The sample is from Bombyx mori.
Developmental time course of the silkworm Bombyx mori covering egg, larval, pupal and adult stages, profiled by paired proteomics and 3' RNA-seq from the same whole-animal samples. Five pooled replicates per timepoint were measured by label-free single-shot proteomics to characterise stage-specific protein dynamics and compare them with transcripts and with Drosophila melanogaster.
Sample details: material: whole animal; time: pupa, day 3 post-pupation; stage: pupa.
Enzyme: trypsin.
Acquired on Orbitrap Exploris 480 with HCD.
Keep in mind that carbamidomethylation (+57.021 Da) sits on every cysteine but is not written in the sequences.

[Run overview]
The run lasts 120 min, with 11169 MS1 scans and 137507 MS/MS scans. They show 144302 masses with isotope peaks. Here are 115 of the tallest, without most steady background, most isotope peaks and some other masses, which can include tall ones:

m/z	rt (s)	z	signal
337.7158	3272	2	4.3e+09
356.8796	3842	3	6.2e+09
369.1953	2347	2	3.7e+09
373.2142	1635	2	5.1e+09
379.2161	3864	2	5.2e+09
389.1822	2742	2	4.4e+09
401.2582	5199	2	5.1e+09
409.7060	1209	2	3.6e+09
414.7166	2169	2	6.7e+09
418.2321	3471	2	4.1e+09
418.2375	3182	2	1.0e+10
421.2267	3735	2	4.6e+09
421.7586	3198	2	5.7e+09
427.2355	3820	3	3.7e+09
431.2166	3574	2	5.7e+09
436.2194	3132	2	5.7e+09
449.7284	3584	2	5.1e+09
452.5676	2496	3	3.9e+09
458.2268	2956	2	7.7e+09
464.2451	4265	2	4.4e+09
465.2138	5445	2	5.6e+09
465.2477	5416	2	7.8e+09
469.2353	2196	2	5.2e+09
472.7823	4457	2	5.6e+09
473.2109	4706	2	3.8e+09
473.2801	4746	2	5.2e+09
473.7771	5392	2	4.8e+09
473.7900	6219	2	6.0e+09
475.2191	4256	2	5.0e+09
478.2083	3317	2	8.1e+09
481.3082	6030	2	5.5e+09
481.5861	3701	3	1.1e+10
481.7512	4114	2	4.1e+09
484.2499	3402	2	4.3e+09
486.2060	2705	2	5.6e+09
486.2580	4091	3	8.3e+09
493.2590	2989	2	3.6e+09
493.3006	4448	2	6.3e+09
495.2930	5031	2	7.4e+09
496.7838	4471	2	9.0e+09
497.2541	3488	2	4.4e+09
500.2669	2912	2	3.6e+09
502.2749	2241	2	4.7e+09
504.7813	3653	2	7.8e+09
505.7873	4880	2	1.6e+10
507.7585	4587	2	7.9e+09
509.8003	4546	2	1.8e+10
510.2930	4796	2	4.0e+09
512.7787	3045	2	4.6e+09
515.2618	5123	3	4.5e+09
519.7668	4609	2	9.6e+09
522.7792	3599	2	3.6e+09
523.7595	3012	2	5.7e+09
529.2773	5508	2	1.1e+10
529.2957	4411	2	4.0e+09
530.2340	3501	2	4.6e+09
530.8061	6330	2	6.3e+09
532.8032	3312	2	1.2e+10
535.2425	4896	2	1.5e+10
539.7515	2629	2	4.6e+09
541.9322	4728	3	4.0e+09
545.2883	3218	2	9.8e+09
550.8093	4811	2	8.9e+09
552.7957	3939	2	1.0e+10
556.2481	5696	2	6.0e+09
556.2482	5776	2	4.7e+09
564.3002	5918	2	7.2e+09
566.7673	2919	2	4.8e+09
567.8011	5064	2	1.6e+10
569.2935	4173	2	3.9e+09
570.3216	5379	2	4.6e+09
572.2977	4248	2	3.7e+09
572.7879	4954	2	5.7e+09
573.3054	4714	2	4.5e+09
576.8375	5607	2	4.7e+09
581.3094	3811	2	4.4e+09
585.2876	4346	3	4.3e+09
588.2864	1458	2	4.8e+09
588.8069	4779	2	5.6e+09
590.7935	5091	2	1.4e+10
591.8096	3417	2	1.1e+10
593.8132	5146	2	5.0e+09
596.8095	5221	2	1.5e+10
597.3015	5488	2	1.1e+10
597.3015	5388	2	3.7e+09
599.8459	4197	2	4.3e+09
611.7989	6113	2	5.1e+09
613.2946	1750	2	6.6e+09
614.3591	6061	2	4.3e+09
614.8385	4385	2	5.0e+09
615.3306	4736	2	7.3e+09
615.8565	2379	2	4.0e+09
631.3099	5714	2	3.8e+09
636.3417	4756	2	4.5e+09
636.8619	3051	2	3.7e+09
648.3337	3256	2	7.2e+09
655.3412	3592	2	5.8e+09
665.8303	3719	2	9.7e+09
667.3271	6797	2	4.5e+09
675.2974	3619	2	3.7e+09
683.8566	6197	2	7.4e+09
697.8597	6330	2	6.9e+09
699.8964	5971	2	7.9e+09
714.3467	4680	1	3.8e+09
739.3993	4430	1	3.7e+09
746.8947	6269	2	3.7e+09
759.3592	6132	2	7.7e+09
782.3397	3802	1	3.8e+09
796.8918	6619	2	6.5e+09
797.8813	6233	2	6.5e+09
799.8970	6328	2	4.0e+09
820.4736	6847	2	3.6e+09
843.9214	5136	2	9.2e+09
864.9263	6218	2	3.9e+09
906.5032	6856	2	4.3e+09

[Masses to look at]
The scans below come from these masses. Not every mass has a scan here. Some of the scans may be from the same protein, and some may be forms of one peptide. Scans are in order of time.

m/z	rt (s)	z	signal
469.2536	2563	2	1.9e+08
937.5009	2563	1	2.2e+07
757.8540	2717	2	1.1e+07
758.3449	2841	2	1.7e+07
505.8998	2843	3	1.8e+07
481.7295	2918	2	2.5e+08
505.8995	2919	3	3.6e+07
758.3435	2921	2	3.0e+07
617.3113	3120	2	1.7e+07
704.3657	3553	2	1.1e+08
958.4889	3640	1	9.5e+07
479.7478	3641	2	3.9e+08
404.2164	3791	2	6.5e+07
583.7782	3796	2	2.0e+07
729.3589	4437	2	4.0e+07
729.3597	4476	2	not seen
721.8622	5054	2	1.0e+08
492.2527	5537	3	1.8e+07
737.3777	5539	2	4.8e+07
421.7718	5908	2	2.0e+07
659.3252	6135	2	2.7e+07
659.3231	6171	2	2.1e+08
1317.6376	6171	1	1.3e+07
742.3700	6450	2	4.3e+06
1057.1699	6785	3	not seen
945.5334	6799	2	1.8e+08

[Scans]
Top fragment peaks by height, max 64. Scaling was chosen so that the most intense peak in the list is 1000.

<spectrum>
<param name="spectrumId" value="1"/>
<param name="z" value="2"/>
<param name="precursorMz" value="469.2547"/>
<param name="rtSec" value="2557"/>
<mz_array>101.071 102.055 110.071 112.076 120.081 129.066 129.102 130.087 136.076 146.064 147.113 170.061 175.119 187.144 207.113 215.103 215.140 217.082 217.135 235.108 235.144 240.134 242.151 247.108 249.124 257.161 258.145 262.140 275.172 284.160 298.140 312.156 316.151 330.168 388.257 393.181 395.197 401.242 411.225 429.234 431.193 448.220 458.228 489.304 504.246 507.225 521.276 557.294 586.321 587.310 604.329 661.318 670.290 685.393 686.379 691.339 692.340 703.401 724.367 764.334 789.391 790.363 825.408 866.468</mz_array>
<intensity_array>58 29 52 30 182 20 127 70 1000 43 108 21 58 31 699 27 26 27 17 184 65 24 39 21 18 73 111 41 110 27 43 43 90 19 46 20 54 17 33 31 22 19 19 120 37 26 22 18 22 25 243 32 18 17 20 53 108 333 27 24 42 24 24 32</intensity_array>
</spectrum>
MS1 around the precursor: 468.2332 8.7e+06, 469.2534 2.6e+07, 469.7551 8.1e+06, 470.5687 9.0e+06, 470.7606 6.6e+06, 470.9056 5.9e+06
Sequence: AYVDTLQK
Estimated confidence: 99%
Protein: Odorant binding protein (fmxg11J9, C0SQ82)
Assigned peaks: 147.113 = y1 | 275.172 = y2 | 388.257 = y3 | 489.304 = y4 | 604.329 = y5 | 703.401 = y6 | 866.468 = y7 | 235.108 = b2 | 129.102 = y1-H2O | 130.087 = y1-NH3 | 257.161 = y2-H2O | 258.145 = y2-NH3 | 586.321 = y5-H2O | 587.310 = y5-NH3 | 685.393 = y6-H2O | 686.379 = y6-NH3 | 431.193 = b4-H2O | 207.113 = a2 | 187.144 = internal TL-CO | 215.103 = internal VD | 215.140 = internal TL | 217.082 = internal DT | 242.151 = internal LQ | 298.140 = internal VDT-H2O | 312.156 = internal DTL-H2O | 316.151 = internal VDT | 330.168 = internal DTL | 429.234 = internal VDTL | 458.228 = internal DTLQ | 101.071 = immonium Q | 136.076 = immonium Y

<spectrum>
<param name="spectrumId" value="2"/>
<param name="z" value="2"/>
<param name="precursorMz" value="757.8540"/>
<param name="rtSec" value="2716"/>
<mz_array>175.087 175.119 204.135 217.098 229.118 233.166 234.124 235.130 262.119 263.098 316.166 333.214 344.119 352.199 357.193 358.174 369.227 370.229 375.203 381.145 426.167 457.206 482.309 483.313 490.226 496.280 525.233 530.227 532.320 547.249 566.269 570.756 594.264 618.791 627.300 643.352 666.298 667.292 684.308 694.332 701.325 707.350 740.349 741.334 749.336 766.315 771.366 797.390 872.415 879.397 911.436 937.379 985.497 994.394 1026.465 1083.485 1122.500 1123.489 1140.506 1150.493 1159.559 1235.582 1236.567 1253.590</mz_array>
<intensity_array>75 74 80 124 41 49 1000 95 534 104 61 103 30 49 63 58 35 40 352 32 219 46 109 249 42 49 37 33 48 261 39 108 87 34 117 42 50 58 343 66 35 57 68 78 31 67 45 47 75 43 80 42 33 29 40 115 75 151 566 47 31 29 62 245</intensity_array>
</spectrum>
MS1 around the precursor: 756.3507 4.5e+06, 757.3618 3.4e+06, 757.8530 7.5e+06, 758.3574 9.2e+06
Sequence: NFLGGDNIHGDGNGK
Estimated confidence: 99%
Protein: Odorant binding protein (fmxg11J9, C0SQ82)
Assigned peaks: 204.135 = y2 | 490.226 = y5 | 547.249 = y6 | 684.308 = y7 | 797.390 = y8 | 911.436 = y9 | 1026.465 = y10 | 1083.485 = y11 | 1253.590 = y13 | 627.300 = y13++ | 262.119 = b2 | 375.203 = b3 | 1140.506 = b11 | 570.756 = b11++ | 530.227 = y6-NH3 | 666.298 = y7-H2O | 1235.582 = y13-H2O | 1236.567 = y13-NH3 | 618.791 = y13-NH3++ | 357.193 = b3-H2O | 358.174 = b3-NH3 | 1122.500 = b11-H2O | 1123.489 = b11-NH3 | 234.124 = a2 | 749.336 = precursor-NH3++ | 344.119 = internal GGDN

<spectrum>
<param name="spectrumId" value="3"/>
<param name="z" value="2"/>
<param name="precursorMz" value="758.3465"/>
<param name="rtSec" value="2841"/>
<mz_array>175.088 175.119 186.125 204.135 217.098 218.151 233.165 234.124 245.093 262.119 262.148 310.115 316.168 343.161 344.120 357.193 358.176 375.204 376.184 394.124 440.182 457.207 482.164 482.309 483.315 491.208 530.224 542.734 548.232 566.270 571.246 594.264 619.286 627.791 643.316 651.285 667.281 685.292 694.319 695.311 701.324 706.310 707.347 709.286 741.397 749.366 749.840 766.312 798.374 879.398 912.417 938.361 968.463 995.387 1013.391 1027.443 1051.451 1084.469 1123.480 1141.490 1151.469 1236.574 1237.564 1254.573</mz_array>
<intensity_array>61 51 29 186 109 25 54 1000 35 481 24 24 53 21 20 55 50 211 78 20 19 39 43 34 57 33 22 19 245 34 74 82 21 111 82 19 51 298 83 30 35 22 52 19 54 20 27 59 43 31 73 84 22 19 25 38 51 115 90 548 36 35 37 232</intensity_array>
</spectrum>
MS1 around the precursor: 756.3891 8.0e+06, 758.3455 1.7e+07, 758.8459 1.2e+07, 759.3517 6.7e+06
Relative to scan 2, the neutral mass is about 0.98 Da heavier. Recurring here: scan 2's b2, b3 and y2. Moved by the same mass: that scan's y5 to 491.208, y6 to 548.232, y7 to 685.292, y8 to 798.374, y9 to 912.417.
Sequence: NFLGGDNIHGDGN(+0.98)GK
Estimated confidence: 98%
Protein: Odorant binding protein (fmxg11J9, C0SQ82)
Assigned peaks: 204.135 = y2 | 376.184 = y4 | 491.208 = y5 | 548.232 = y6 | 685.292 = y7 | 798.374 = y8 | 912.417 = y9 | 1027.443 = y10 | 1084.469 = y11 | 542.734 = y11++ | 1141.490 = y12 | 571.246 = y12++ | 1254.573 = y13 | 627.791 = y13++ | 701.324 = y14++ | 262.119 = b2 | 375.204 = b3 | 968.463 = b9 | 186.125 = y2-H2O | 530.224 = y6-H2O | 667.281 = y7-H2O | 1236.574 = y13-H2O | 245.093 = b2-NH3 | 357.193 = b3-H2O | 358.176 = b3-NH3 | 1123.480 = b11-NH3 | 234.124 = a2 | 749.840 = precursor-NH3++ | 310.115 = internal HGD | 343.161 = internal DNI | 344.120 = internal GGDN

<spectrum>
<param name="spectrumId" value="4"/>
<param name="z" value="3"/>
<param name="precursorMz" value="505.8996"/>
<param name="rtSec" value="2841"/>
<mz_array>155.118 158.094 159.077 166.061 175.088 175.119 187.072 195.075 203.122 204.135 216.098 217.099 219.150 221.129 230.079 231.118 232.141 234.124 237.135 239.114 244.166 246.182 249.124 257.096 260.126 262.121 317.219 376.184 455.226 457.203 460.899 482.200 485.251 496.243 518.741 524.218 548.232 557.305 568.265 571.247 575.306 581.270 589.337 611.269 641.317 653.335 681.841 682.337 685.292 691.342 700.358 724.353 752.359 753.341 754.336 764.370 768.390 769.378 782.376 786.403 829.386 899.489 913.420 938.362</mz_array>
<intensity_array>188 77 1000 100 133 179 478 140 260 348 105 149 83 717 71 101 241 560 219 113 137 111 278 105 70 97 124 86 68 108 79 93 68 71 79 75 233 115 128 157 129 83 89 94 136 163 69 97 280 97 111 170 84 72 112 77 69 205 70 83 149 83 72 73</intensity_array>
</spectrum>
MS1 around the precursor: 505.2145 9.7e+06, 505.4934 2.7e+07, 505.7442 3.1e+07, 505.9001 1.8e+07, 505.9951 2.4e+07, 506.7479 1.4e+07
Same neutral mass as scan 3, in a different charge state and at about the same time. Recurring here: scan 3's b2, y2, y4, y6, y7 and y12++.
Sequence: NFLGGDNIHGDGN(+0.98)GK
Estimated confidence: 85%
Protein: Odorant binding protein (fmxg11J9, C0SQ82)
Assigned peaks: 204.135 = y2 | 376.184 = y4 | 548.232 = y6 | 685.292 = y7 | 571.247 = y12++ | 262.121 = b2 | 234.124 = a2

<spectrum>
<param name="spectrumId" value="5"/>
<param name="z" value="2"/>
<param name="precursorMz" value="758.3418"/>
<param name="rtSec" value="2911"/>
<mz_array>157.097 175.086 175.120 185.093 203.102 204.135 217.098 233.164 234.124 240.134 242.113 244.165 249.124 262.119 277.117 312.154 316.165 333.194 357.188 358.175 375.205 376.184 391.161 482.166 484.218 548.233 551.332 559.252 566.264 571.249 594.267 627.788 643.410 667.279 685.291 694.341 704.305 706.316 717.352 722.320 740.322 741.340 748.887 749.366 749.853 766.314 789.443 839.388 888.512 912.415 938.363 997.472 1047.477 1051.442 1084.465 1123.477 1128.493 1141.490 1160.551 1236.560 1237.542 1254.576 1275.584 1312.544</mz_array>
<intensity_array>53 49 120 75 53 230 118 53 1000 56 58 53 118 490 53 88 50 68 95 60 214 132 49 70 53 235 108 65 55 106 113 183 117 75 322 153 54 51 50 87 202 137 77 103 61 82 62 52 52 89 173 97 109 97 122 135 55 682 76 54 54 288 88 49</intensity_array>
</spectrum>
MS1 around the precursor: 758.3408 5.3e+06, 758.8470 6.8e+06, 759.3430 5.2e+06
Same neutral mass as scan 4, in a different charge state. Recurring here: that scan's b2, y2, y4, y6, y7 and y12++.
Sequence: NFLGGDNIHGDGN(+0.98)GK
Estimated confidence: 98%
Protein: Odorant binding protein (fmxg11J9, C0SQ82)
Assigned peaks: 204.135 = y2 | 376.184 = y4 | 548.233 = y6 | 685.291 = y7 | 912.415 = y9 | 1084.465 = y11 | 1141.490 = y12 | 571.249 = y12++ | 1254.576 = y13 | 627.788 = y13++ | 262.119 = b2 | 375.205 = b3 | 667.279 = y7-H2O | 1236.560 = y13-H2O | 1237.542 = y13-NH3 | 358.175 = b3-NH3 | 1123.477 = b11-NH3 | 234.124 = a2

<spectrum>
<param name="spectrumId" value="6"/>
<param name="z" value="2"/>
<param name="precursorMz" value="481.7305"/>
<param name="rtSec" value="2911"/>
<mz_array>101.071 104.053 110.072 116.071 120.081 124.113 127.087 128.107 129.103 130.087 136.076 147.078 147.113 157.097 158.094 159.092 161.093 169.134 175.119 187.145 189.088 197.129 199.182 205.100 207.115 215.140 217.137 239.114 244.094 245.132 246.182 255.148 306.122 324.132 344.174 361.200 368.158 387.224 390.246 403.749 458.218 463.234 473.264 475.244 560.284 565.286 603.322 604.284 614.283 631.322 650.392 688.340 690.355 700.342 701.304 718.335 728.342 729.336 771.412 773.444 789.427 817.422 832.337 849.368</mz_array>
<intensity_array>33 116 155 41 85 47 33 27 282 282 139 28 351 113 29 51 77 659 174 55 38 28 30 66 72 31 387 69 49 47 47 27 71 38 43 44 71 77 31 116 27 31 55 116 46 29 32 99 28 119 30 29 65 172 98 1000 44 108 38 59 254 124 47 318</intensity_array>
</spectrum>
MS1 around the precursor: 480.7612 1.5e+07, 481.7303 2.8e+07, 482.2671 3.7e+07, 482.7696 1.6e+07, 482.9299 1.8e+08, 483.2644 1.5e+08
Sequence: LMNENWR
Estimated confidence: 98%
Protein: Odorant binding protein (fmxg11J9, C0SQ82)
Assigned peaks: 175.119 = y1 | 361.200 = y2 | 475.244 = y3 | 604.284 = y4 | 849.368 = y6 | 245.132 = b2 | 158.094 = y1-NH3 | 344.174 = y2-NH3 | 458.218 = y3-NH3 | 701.304 = y5-NH3 | 832.337 = y6-NH3 | 217.137 = a2 | 104.053 = immonium M | 159.092 = immonium W

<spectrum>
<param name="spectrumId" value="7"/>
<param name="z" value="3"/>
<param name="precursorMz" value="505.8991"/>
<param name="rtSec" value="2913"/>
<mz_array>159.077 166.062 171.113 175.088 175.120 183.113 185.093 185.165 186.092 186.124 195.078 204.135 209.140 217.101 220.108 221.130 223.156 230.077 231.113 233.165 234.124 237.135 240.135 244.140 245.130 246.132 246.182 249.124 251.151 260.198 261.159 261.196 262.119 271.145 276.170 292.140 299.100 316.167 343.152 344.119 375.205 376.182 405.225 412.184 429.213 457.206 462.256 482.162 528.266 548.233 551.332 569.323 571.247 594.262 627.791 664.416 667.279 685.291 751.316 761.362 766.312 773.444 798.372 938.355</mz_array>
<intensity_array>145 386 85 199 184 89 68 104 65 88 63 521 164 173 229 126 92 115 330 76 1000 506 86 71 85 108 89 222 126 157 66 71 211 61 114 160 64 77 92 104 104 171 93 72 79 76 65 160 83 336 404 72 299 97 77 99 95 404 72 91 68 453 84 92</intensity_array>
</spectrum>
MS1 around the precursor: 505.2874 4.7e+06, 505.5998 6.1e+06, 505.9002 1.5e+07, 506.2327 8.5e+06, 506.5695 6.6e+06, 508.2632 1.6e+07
The same precursor as scan 4. Recurring here: scan 4's b2, y2, y4, y6, y7 and y12++.
Sequence: NFLGGDNIHGDGN(+0.98)GK
Estimated confidence: 98%
Protein: Odorant binding protein (fmxg11J9, C0SQ82)
Assigned peaks: 204.135 = y2 | 376.182 = y4 | 548.233 = y6 | 685.291 = y7 | 343.152 = y7++ | 798.372 = y8 | 571.247 = y12++ | 627.791 = y13++ | 262.119 = b2 | 375.205 = b3 | 186.124 = y2-H2O | 667.279 = y7-H2O | 234.124 = a2 | 230.077 = internal GGD | 344.119 = internal GGDN

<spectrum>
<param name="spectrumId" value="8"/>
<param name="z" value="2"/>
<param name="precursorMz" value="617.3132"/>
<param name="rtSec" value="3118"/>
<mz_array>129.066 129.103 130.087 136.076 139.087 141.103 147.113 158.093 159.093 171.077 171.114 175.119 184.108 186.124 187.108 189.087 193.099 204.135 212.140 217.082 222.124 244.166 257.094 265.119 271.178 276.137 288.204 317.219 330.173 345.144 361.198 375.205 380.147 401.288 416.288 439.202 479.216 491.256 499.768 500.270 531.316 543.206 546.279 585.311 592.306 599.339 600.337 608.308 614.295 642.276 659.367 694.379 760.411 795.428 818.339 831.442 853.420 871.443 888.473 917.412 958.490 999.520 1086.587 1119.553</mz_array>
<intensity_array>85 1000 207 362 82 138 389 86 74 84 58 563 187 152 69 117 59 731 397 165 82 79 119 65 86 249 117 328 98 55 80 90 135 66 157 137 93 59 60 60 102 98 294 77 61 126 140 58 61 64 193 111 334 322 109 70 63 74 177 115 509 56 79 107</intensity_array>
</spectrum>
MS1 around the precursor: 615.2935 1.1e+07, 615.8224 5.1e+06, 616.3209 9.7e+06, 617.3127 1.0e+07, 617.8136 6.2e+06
Sequence: M(+15.99)KYTYDVLGK
Estimated confidence: 99%
Protein: Odorant binding protein (fmxg11J9, C0SQ82)
Assigned peaks: 147.113 = y1 | 204.135 = y2 | 317.219 = y3 | 416.288 = y4 | 531.316 = y5 | 694.379 = y6 | 795.428 = y7 | 958.490 = y8 | 1086.587 = y9 | 276.137 = b2 | 439.202 = b3 | 818.339 = b6 | 917.412 = b7 | 129.103 = y1-H2O | 130.087 = y1-NH3 | 186.124 = y2-H2O | 187.108 = y2-NH3 | 212.140 = b2-CH4SO | 375.205 = b3-CH4SO | 585.311 = precursor-CH4SO++ | 608.308 = precursor-H2O++ | 380.147 = internal TYD | 479.216 = internal TYDV | 543.206 = internal YTYD | 136.076 = immonium Y
Likely co-fragmented peptide: TDQQTLGQWR/2 at m/z 616.80, with 175.119 = y1 | 217.082 = b2 | 345.144 = b3 | 361.198 = y2 | 546.279 = y4 | 659.367 = y5 | 760.411 = y6 | 888.473 = y7

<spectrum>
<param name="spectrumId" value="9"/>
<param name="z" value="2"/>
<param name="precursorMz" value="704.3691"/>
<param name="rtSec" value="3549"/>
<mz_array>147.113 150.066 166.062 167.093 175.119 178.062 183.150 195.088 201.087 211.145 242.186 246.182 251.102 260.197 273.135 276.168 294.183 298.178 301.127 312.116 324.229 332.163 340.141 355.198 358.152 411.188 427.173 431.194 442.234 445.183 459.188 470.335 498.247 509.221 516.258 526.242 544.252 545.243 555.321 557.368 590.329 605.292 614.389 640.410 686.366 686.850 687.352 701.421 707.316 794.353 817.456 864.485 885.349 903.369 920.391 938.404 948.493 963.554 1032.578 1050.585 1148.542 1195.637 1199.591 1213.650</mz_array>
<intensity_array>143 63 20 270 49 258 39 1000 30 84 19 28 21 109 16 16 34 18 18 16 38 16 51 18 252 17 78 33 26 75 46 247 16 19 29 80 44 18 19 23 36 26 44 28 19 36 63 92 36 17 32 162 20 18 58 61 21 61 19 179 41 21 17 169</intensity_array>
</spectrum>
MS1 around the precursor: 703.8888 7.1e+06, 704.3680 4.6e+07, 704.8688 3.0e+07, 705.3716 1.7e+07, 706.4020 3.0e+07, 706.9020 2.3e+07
Sequence: GHYSVYSGSPLIK
Estimated confidence: 99%
Protein: Odorant binding protein (fmxg11J9, C0SQ82)
Assigned peaks: 147.113 = y1 | 260.197 = y2 | 470.335 = y4 | 557.368 = y5 | 614.389 = y6 | 701.421 = y7 | 864.485 = y8 | 963.554 = y9 | 1050.585 = y10 | 1213.650 = y11 | 195.088 = b2 | 358.152 = b3 | 445.183 = b4 | 544.252 = b5 | 707.316 = b6 | 794.353 = b7 | 938.404 = b9 | 1148.542 = b11 | 242.186 = y2-H2O | 1032.578 = y10-H2O | 1195.637 = y11-H2O | 340.141 = b3-H2O | 427.173 = b4-H2O | 526.242 = b5-H2O | 920.391 = b9-H2O | 509.221 = b10-H2O++ | 167.093 = a2 | 516.258 = a5 | 183.150 = internal PL-CO | 211.145 = internal PL | 251.102 = internal YS | 273.135 = internal HY-CO | 298.178 = internal SPL | 301.127 = internal HY | 324.229 = internal PLI | 355.198 = internal GSPL

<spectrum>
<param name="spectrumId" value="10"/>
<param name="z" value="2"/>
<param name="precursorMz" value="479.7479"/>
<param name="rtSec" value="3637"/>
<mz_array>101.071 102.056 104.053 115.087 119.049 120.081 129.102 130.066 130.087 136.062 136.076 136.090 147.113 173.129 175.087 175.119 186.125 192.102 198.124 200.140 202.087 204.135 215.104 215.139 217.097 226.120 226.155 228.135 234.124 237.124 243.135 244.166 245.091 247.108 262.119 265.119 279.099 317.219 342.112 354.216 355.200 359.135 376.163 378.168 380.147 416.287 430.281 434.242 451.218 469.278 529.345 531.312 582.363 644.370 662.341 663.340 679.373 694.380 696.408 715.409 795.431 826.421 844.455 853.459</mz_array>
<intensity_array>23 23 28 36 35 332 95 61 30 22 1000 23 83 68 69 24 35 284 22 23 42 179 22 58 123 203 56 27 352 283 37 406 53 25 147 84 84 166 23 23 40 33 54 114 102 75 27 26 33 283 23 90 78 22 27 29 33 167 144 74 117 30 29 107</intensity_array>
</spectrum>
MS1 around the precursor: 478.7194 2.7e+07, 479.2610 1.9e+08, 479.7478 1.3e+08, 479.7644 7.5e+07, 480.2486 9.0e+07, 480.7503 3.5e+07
Compared with scan 8, the neutral mass is about 275.13 Da lighter. Recurring here: scan 8's y1, y2, y3, y4, y5, y6 and y7.
Sequence: YTYDVLGK
Estimated confidence: 99%
Protein: Odorant binding protein (fmxg11J9, C0SQ82)
Assigned peaks: 147.113 = y1 | 204.135 = y2 | 317.219 = y3 | 416.287 = y4 | 531.312 = y5 | 694.380 = y6 | 795.431 = y7 | 265.119 = b2 | 129.102 = y1-H2O | 130.087 = y1-NH3 | 186.125 = y2-H2O | 247.108 = b2-H2O | 237.124 = a2 | 378.168 = internal YDV | 380.147 = internal TYD | 136.076 = immonium Y
Likely co-fragmented peptide: NFNLPQPK/2 at m/z 479.26, with 244.166 = y2 | 262.119 = b2 | 376.163 = b3 | 469.278 = y4 | 582.363 = y5 | 696.408 = y6

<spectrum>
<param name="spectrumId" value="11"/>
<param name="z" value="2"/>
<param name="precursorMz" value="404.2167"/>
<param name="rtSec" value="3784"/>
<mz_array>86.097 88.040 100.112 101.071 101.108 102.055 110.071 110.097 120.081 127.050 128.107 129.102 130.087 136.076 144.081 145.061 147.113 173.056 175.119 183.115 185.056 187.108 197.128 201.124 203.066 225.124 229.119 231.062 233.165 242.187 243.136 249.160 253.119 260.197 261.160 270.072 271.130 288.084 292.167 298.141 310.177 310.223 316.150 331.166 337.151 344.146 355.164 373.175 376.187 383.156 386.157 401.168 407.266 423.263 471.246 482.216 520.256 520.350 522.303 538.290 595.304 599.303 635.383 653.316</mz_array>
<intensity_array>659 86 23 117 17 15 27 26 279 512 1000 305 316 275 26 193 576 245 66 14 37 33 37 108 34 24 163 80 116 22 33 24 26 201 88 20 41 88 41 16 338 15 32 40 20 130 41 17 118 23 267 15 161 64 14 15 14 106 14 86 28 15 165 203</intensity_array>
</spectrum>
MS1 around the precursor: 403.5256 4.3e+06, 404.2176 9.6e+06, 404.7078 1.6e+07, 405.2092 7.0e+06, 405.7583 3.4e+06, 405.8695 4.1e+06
Sequence: GDDLFIK
Estimated confidence: 99%
Protein: Odorant binding protein (fmxg11J9, C0SQ82)
Assigned peaks: 147.113 = y1 | 260.197 = y2 | 407.266 = y3 | 520.350 = y4 | 635.383 = y5 | 173.056 = b2 | 288.084 = b3 | 401.168 = b4 | 129.102 = y1-H2O | 130.087 = y1-NH3 | 242.187 = y2-H2O | 270.072 = b3-H2O | 383.156 = b4-H2O | 145.061 = a2 | 373.175 = a4 | 344.146 = internal DDL | 376.187 = internal DLF | 86.097 = immonium L/I | 88.040 = immonium D | 101.108 = immonium K | 120.081 = immonium F

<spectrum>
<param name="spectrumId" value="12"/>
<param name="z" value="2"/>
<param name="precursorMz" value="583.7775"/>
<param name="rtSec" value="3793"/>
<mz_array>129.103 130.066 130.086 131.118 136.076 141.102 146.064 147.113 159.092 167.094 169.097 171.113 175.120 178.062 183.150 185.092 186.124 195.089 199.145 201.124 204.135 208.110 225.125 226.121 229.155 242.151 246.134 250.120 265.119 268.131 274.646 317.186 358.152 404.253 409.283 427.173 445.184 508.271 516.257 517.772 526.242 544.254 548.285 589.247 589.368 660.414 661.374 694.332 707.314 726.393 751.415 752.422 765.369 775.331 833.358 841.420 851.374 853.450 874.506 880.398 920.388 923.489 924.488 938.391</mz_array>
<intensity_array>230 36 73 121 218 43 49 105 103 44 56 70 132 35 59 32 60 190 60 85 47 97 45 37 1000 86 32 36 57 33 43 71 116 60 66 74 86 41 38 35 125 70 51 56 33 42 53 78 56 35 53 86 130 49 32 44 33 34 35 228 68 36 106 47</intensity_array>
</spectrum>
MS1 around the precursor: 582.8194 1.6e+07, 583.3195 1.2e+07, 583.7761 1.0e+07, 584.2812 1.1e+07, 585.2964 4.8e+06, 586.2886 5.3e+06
Compared with scan 9, this peptide measures about 241.18 Da lighter. Recurring here: scan 9's b2, b3, b4, b5 and b6. Moved by the same mass: that scan's y4 to 229.155 (y2 here).
Sequence: GHYSVYSGSPL
Estimated confidence: 99%
Protein: Odorant binding protein (fmxg11J9, C0SQ82)
Assigned peaks: 229.155 = y2 | 195.089 = b2 | 358.152 = b3 | 445.184 = b4 | 544.254 = b5 | 707.314 = b6 | 851.374 = b8 | 427.173 = b4-H2O | 526.242 = b5-H2O | 833.358 = b8-H2O | 920.388 = b9-H2O | 167.094 = a2 | 516.257 = a5 | 136.076 = immonium Y

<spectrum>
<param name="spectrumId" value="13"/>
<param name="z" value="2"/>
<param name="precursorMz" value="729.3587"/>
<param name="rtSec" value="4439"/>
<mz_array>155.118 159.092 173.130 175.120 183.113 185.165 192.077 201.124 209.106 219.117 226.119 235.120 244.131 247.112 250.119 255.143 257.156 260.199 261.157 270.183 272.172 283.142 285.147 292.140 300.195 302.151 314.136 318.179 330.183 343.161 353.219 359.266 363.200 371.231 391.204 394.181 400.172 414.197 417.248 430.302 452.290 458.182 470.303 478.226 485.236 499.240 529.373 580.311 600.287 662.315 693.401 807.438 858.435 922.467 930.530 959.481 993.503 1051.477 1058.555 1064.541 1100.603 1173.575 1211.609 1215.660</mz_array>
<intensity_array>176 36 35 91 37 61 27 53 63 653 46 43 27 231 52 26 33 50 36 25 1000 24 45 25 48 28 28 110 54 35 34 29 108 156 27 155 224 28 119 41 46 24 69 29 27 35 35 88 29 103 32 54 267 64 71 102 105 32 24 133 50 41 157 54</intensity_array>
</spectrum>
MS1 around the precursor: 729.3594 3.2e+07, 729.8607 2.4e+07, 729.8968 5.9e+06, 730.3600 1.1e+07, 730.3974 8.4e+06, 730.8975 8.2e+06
Sequence: M(+15.99)VFAADNLYVGNK
Estimated confidence: 99%
Protein: Odorant binding protein (fmxg11J9, C0SQ82)
Assigned peaks: 261.157 = y2 | 318.179 = y3 | 417.248 = y4 | 580.311 = y5 | 693.401 = y6 | 807.438 = y7 | 922.467 = y8 | 993.503 = y9 | 1064.541 = y10 | 1211.609 = y11 | 247.112 = b2 | 394.181 = b3 | 244.131 = y2-NH3 | 183.113 = b2-CH4SO | 330.183 = b3-CH4SO | 219.117 = a2 | 343.161 = internal DNL | 414.197 = internal ADNL

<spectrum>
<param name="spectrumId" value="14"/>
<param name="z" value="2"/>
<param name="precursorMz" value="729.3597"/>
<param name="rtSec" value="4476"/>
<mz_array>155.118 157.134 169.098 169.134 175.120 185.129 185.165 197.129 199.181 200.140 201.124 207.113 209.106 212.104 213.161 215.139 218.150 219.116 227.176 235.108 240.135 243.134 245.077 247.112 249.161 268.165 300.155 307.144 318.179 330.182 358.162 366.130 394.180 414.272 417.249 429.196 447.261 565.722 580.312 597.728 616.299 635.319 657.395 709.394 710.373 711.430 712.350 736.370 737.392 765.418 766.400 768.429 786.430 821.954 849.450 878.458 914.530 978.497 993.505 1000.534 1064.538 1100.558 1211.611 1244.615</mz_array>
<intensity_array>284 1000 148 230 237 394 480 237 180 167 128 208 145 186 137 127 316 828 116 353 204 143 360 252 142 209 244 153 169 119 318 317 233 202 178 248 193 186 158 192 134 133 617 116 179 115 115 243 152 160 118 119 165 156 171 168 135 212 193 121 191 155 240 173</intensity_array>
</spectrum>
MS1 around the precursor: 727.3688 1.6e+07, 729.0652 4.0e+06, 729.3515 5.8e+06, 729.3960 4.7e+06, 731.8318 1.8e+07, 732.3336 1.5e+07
The same precursor as scan 13. Shared peaks include scan 13's b2, b3, y3, y4, y5, y9, y10 and y11.
Sequence: M(+15.99)VFAADNLYVGNK
Estimated confidence: 99%
Protein: Odorant binding protein (fmxg11J9, C0SQ82)
Assigned peaks: 318.179 = y3 | 417.249 = y4 | 580.312 = y5 | 993.505 = y9 | 1064.538 = y10 | 1211.611 = y11 | 247.112 = b2 | 394.180 = b3 | 330.182 = b3-CH4SO | 219.116 = a2

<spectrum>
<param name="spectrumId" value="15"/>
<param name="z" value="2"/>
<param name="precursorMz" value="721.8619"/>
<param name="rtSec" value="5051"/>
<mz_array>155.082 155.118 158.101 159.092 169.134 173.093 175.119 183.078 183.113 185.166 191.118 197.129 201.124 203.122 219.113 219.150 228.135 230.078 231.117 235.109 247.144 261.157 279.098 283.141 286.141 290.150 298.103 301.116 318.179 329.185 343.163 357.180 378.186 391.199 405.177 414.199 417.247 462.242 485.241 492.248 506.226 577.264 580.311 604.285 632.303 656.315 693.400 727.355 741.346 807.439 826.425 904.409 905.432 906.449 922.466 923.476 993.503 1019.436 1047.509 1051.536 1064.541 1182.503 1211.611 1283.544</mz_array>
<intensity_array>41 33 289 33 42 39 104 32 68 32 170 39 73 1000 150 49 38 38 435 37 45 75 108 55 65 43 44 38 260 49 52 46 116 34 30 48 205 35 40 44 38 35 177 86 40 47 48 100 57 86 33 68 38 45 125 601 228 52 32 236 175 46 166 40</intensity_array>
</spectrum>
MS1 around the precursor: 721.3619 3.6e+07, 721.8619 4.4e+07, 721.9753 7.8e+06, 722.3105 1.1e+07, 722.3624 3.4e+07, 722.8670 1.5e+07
Sequence: MVFAADNLYVGNK via the M+1 peak
Estimated confidence: 99%
Protein: Odorant binding protein (fmxg11J9, C0SQ82)
Assigned peaks: 261.157 = y2 | 318.179 = y3 | 417.247 = y4 | 580.311 = y5 | 693.400 = y6 | 807.439 = y7 | 922.466 = y8 | 993.503 = y9 | 1064.541 = y10 | 1211.611 = y11 | 231.117 = b2 | 378.186 = b3 | 905.432 = y8-NH3 | 1047.509 = y10-NH3 | 203.122 = a2 | 191.118 = internal FA-CO | 219.113 = internal FA | 219.150 = internal VF-CO | 228.135 = internal NL | 230.078 = internal DN | 247.144 = internal VF | 290.150 = internal FAA | 301.116 = internal ADN | 343.163 = internal DNL | 391.199 = internal NLY | 405.177 = internal FAAD | 414.199 = internal ADNL | 506.226 = internal DNLY | 923.476 = y8 isotope

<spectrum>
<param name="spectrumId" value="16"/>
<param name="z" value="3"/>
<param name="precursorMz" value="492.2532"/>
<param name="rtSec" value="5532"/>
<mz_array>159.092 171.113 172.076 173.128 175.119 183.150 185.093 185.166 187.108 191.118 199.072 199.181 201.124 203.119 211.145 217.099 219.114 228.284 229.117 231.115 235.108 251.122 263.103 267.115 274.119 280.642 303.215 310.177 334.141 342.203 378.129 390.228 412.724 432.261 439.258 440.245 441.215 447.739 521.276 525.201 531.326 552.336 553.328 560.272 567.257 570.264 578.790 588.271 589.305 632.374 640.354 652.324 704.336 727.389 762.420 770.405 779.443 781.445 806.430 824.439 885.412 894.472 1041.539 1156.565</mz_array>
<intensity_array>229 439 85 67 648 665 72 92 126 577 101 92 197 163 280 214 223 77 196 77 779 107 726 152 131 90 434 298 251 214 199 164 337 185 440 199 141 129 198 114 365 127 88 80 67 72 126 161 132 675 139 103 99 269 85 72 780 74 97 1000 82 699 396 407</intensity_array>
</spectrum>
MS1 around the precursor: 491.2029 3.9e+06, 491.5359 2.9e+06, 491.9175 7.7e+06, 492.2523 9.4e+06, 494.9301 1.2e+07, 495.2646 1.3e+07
Sequence: VAFDFDFTVEKR via the M+1 peak
Estimated confidence: 99%
Protein: Odorant binding protein (fmxg11J9, C0SQ82)
Assigned peaks: 175.119 = y1 | 303.215 = y2 | 432.261 = y3 | 531.326 = y4 | 632.374 = y5 | 779.443 = y6 | 390.228 = y6++ | 894.472 = y7 | 447.739 = y7++ | 1041.539 = y8 | 521.276 = y8++ | 1156.565 = y9 | 578.790 = y9++ | 652.324 = y10++ | 171.113 = b2 | 762.420 = y6-NH3 | 334.141 = internal AFD | 378.129 = internal DFD | 525.201 = internal FDFD

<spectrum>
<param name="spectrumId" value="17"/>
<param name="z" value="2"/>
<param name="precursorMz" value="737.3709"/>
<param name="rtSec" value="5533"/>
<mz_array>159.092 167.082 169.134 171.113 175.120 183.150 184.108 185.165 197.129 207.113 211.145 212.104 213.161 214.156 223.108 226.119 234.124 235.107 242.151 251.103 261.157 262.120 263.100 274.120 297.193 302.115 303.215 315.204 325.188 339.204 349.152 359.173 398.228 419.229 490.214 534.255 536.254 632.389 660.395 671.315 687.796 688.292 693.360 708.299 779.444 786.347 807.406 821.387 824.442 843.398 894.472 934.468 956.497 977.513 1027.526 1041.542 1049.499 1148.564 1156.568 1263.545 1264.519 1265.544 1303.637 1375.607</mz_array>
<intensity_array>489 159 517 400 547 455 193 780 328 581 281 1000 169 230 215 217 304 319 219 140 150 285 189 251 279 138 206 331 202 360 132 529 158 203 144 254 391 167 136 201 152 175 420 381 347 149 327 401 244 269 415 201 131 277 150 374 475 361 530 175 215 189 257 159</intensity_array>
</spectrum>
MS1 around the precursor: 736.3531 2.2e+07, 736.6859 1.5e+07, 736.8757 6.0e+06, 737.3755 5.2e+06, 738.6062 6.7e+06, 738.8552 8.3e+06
Sequence: VAFDFDFTVEKR
Estimated confidence: 99%
Protein: Odorant binding protein (fmxg11J9, C0SQ82)
Assigned peaks: 175.120 = y1 | 303.215 = y2 | 779.444 = y6 | 894.472 = y7 | 1041.542 = y8 | 1156.568 = y9 | 1303.637 = y10 | 171.113 = b2

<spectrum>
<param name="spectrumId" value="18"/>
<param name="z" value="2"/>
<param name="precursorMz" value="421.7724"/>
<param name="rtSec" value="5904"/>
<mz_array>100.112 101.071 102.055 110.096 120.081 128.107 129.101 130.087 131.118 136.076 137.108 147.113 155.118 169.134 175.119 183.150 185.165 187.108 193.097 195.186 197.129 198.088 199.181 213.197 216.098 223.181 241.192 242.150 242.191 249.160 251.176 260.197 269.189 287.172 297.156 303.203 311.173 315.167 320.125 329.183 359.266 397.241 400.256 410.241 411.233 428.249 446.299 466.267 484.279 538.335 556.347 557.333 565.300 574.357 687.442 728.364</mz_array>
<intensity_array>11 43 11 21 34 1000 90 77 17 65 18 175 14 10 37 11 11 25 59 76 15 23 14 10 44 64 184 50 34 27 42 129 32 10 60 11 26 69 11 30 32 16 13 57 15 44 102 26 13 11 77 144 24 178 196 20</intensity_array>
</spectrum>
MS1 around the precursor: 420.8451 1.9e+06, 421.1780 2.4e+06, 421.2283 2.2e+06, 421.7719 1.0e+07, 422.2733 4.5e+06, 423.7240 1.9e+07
Sequence: (+42.01)-LLQSVLK
Estimated confidence: 90%
Protein: Odorant binding protein (fmxg11J9, C0SQ82)
Assigned peaks: 147.113 = y1 | 260.197 = y2 | 359.266 = y3 | 446.299 = y4 | 574.357 = y5 | 687.442 = y6 | 269.189 = b2 | 397.241 = b3 | 484.279 = b4 | 129.101 = y1-H2O | 130.087 = y1-NH3 | 556.347 = y5-H2O | 557.333 = y5-NH3 | 251.176 = b2-H2O | 466.267 = b4-H2O | 128.107 = a1 | 241.192 = a2 | 187.108 = internal SV | 198.088 = internal QS-H2O | 216.098 = internal QS | 242.150 = internal LQ | 297.156 = internal QSV-H2O | 311.173 = internal LQS-H2O | 315.167 = internal QSV | 329.183 = internal LQS | 428.249 = internal LQSV | 101.071 = immonium Q

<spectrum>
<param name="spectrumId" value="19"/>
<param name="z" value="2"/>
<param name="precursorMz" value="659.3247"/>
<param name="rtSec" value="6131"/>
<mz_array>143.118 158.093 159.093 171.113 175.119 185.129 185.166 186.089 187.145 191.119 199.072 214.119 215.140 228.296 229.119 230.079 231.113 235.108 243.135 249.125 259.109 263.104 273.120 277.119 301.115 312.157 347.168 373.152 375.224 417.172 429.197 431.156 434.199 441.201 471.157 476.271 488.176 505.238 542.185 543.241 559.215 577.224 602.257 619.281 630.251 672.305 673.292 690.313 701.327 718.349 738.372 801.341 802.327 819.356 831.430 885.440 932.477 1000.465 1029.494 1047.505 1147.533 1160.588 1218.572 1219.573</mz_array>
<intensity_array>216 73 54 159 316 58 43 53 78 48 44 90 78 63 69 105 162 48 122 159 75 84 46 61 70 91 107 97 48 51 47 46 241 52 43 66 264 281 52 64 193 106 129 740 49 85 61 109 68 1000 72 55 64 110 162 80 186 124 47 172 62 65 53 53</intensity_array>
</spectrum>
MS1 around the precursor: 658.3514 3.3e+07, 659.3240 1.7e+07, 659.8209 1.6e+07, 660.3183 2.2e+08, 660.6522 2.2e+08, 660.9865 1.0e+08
Compared with scan 17, this peptide measures about 156.09 Da lighter. Shared peaks include scan 17's b2. Moved by the same mass: that scan's y7 to 738.372 (y6 here), y8 to 885.440 (y7 here), y9 to 1000.465 (y8 here), y10 to 1147.533 (y9 here).
Sequence: VAFDFDFTVEK
Estimated confidence: 90%
Protein: Odorant binding protein (fmxg11J9, C0SQ82)
Assigned peaks: 375.224 = y3 | 476.271 = y4 | 738.372 = y6 | 885.440 = y7 | 1000.465 = y8 | 1147.533 = y9 | 1218.572 = y10 | 171.113 = b2 | 143.118 = a2 | 1219.573 = y10 isotope
Likely co-fragmented peptide: EFNDALELDTIVNASGDR/3 at m/z 660.32, with 175.119 = y1 | 277.119 = b2 | 347.168 = y3 | 434.199 = y4 | 505.238 = y5 | 577.224 = b5 | 619.281 = y6 | 690.313 = b6 | 718.349 = y7 | 819.356 = b7 | 831.430 = y8 | 932.477 = y9 | 1047.505 = y10 | 1160.588 = y11

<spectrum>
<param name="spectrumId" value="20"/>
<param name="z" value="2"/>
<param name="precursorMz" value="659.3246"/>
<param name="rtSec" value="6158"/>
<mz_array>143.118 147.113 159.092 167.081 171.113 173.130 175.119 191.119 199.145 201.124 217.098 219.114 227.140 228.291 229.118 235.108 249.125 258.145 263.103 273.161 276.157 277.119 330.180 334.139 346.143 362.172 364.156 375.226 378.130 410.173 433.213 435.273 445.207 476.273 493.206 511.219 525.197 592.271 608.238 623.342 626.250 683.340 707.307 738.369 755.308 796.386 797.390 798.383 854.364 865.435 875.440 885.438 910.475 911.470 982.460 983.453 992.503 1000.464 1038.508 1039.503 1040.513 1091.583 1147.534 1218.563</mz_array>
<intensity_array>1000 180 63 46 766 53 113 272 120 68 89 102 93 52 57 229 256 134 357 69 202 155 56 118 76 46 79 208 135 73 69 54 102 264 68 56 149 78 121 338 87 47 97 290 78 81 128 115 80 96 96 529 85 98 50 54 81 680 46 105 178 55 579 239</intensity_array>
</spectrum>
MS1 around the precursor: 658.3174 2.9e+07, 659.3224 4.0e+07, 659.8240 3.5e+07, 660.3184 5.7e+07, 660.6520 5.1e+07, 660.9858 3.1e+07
The same precursor as scan 19 and at about the same time. Recurring here: that scan's b2, y3, y4, y6, y7, y8, y9 and y10.
Sequence: VAFDFDFTVEK
Estimated confidence: 99%
Protein: Odorant binding protein (fmxg11J9, C0SQ82)
Assigned peaks: 147.113 = y1 | 276.157 = y2 | 375.226 = y3 | 476.273 = y4 | 623.342 = y5 | 738.369 = y6 | 885.438 = y7 | 1000.464 = y8 | 1147.534 = y9 | 1218.563 = y10 | 171.113 = b2 | 433.213 = b4 | 258.145 = y2-H2O | 982.460 = y8-H2O | 143.118 = a2 | 173.130 = internal TV-CO | 191.119 = internal AF-CO | 201.124 = internal TV | 219.114 = internal AF | 229.118 = internal VE | 235.108 = internal FD-CO | 249.125 = internal FT | 263.103 = internal FD | 334.139 = internal AFD | 378.130 = internal DFD | 410.173 = internal FDF | 511.219 = internal FDFT | 525.197 = internal FDFD

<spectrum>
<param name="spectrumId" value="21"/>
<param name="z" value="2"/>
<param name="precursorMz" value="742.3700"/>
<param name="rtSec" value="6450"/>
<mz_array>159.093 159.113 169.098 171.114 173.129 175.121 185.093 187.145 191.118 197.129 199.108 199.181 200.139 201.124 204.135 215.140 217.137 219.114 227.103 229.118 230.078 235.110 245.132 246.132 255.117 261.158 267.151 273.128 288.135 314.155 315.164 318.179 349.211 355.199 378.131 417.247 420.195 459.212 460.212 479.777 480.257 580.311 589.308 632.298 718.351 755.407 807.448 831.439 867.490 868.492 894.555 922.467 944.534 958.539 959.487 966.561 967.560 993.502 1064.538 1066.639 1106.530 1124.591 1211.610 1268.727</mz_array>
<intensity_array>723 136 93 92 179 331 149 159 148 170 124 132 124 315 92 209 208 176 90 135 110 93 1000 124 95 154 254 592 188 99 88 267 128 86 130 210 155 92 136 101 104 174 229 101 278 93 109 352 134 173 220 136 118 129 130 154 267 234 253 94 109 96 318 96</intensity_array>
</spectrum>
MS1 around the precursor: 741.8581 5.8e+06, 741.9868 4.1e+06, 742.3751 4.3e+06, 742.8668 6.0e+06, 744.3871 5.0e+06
Relative to scan 14, the neutral mass is about 26.02 Da heavier. The peaks in common include scan 14's y3, y4, y5, y9, y10 and y11. Moved by the same mass: that scan's b2 to 273.128, b3 to 420.195.
Sequence: (+26.02)-M(+15.99)VFAADNLYVGNK
Estimated confidence: 75%
Protein: Odorant binding protein (fmxg11J9, C0SQ82), if the peptide is right
Assigned peaks: 261.158 = y2 | 318.179 = y3 | 417.247 = y4 | 580.311 = y5 | 922.467 = y8 | 993.502 = y9 | 1064.538 = y10 | 1211.610 = y11 | 273.128 = b2 | 420.195 = b3 | 255.117 = b2-H2O | 245.132 = a2

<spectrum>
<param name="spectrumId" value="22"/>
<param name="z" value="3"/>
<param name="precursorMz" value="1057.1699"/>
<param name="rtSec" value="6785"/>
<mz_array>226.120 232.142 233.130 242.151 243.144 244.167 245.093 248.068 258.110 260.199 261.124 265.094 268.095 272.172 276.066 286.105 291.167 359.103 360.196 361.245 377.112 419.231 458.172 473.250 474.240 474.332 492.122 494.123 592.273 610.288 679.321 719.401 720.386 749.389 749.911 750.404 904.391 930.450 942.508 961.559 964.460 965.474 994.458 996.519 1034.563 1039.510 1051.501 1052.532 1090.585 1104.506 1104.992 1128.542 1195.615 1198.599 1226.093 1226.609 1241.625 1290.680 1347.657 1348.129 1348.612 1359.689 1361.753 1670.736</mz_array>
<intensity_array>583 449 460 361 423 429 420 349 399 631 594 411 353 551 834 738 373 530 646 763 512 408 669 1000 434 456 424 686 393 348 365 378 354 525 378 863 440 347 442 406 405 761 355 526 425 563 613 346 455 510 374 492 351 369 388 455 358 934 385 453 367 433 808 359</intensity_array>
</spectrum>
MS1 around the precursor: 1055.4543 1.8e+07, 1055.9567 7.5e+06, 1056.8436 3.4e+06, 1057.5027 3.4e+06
Sequence: DCTVNKFEAN(+0.98)FDDLHASIELVCDITIK via the M+1 peak
Estimated confidence: 85%
Protein: Odorant binding protein (fmxg11J9, C0SQ82)
Assigned peaks: 260.199 = y2 | 361.245 = y3 | 474.332 = y4 | 749.389 = y6 | 961.559 = y8 | 1090.585 = y9 | 1290.680 = y11 | 1361.753 = y12 | 749.911 = y13++ | 1052.532 = y18++ | 1226.093 = y21++ | 276.066 = b2 | 377.112 = b3 | 1670.736 = b14 | 904.391 = b15++ | 1104.506 = b19++ | 359.103 = b3-H2O | 458.172 = b4-H2O | 248.068 = a2

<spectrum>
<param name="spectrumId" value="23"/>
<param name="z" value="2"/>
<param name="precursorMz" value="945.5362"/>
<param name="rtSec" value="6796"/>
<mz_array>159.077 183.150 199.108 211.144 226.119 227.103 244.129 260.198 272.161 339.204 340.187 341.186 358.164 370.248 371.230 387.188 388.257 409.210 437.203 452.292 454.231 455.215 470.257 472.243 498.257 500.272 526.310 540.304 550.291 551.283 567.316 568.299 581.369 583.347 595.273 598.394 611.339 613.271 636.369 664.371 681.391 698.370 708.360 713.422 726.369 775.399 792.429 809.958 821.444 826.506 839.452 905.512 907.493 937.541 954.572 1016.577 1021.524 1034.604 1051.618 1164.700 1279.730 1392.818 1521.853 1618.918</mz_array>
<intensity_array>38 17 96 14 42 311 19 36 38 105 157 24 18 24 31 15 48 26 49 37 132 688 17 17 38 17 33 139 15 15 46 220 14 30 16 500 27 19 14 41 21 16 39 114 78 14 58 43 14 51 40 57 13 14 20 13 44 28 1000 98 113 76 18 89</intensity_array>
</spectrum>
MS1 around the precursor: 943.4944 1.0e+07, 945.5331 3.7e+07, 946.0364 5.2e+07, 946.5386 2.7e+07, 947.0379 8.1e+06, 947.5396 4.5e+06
Sequence: TGIPELDIPQIDPIQLK
Estimated confidence: 99%
Protein: Odorant binding protein (fmxg11J9, C0SQ82)
Assigned peaks: 260.198 = y2 | 388.257 = y3 | 598.394 = y5 | 713.422 = y6 | 826.506 = y7 | 954.572 = y8 | 1051.618 = y9 | 526.310 = y9++ | 1164.700 = y10 | 1279.730 = y11 | 1392.818 = y12 | 1521.853 = y13 | 1618.918 = y14 | 809.958 = y14++ | 159.077 = b2 | 272.161 = b3 | 498.257 = b5 | 611.339 = b6 | 726.369 = b7 | 839.452 = b8 | 370.248 = y3-H2O | 371.230 = y3-NH3 | 581.369 = y5-NH3 | 937.541 = y8-NH3 | 708.360 = b7-H2O | 821.444 = b8-H2O | 583.347 = a6 | 698.370 = a7 | 183.150 = internal IP-CO | 199.108 = internal PE-CO | 211.144 = internal IP | 226.119 = internal PQ | 227.103 = internal PE | 339.204 = internal IPQ | 340.187 = internal IPE | 358.164 = internal ELD | 454.231 = internal DIPQ | 455.215 = internal PELD | 551.283 = internal PQIDP | 568.299 = internal PELDI | 664.371 = internal PQIDPI

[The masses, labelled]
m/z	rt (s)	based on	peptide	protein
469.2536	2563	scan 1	AYVDTLQK	fmxg11J9
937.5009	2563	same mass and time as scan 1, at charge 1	AYVDTLQK	fmxg11J9
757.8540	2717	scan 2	NFLGGDNIHGDGNGK	fmxg11J9
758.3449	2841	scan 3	NFLGGDNIHGDGN(+0.98)GK	fmxg11J9
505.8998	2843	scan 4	NFLGGDNIHGDGN(+0.98)GK	fmxg11J9
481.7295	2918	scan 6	LMNENWR	fmxg11J9
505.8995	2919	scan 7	NFLGGDNIHGDGN(+0.98)GK	fmxg11J9
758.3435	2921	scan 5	NFLGGDNIHGDGN(+0.98)GK	fmxg11J9
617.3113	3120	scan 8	M(+15.99)KYTYDVLGK	fmxg11J9
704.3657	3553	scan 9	GHYSVYSGSPLIK	fmxg11J9
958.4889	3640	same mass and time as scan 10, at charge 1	YTYDVLGK	fmxg11J9
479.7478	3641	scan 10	YTYDVLGK	fmxg11J9
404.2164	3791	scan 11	GDDLFIK	fmxg11J9
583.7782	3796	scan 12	GHYSVYSGSPL	fmxg11J9
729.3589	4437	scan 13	M(+15.99)VFAADNLYVGNK	fmxg11J9
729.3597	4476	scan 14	M(+15.99)VFAADNLYVGNK	fmxg11J9
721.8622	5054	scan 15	MVFAADNLYVGNK via the M+1 peak	fmxg11J9
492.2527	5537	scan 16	VAFDFDFTVEKR via the M+1 peak	fmxg11J9
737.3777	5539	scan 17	VAFDFDFTVEKR	fmxg11J9
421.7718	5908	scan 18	(+42.01)-LLQSVLK	fmxg11J9
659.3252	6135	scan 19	VAFDFDFTVEK	fmxg11J9
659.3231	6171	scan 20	VAFDFDFTVEK	fmxg11J9
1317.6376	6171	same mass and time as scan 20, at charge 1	VAFDFDFTVEK	fmxg11J9
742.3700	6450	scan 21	(+26.02)-M(+15.99)VFAADNLYVGNK (uncertain)	fmxg11J9, if the peptide is right
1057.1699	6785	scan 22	DCTVNKFEAN(+0.98)FDDLHASIELVCDITIK via the M+1 peak	fmxg11J9
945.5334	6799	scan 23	TGIPELDIPQIDPIQLK	fmxg11J9

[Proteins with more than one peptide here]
- Scans 1, 2, 3, 4, 5, 6, 7, 8, 9, 10, 11, 12, 13, 14, 15, 16, 17, 18, 19, 20, 22 and 23: 14 peptides of Odorant binding protein (fmxg11J9, C0SQ82). These scans cover residues 21-28, 40-46, 51-67, 91-145, 153-171, 177-199 and 208-214 of its 259 residues. Scan 21 may belong here too.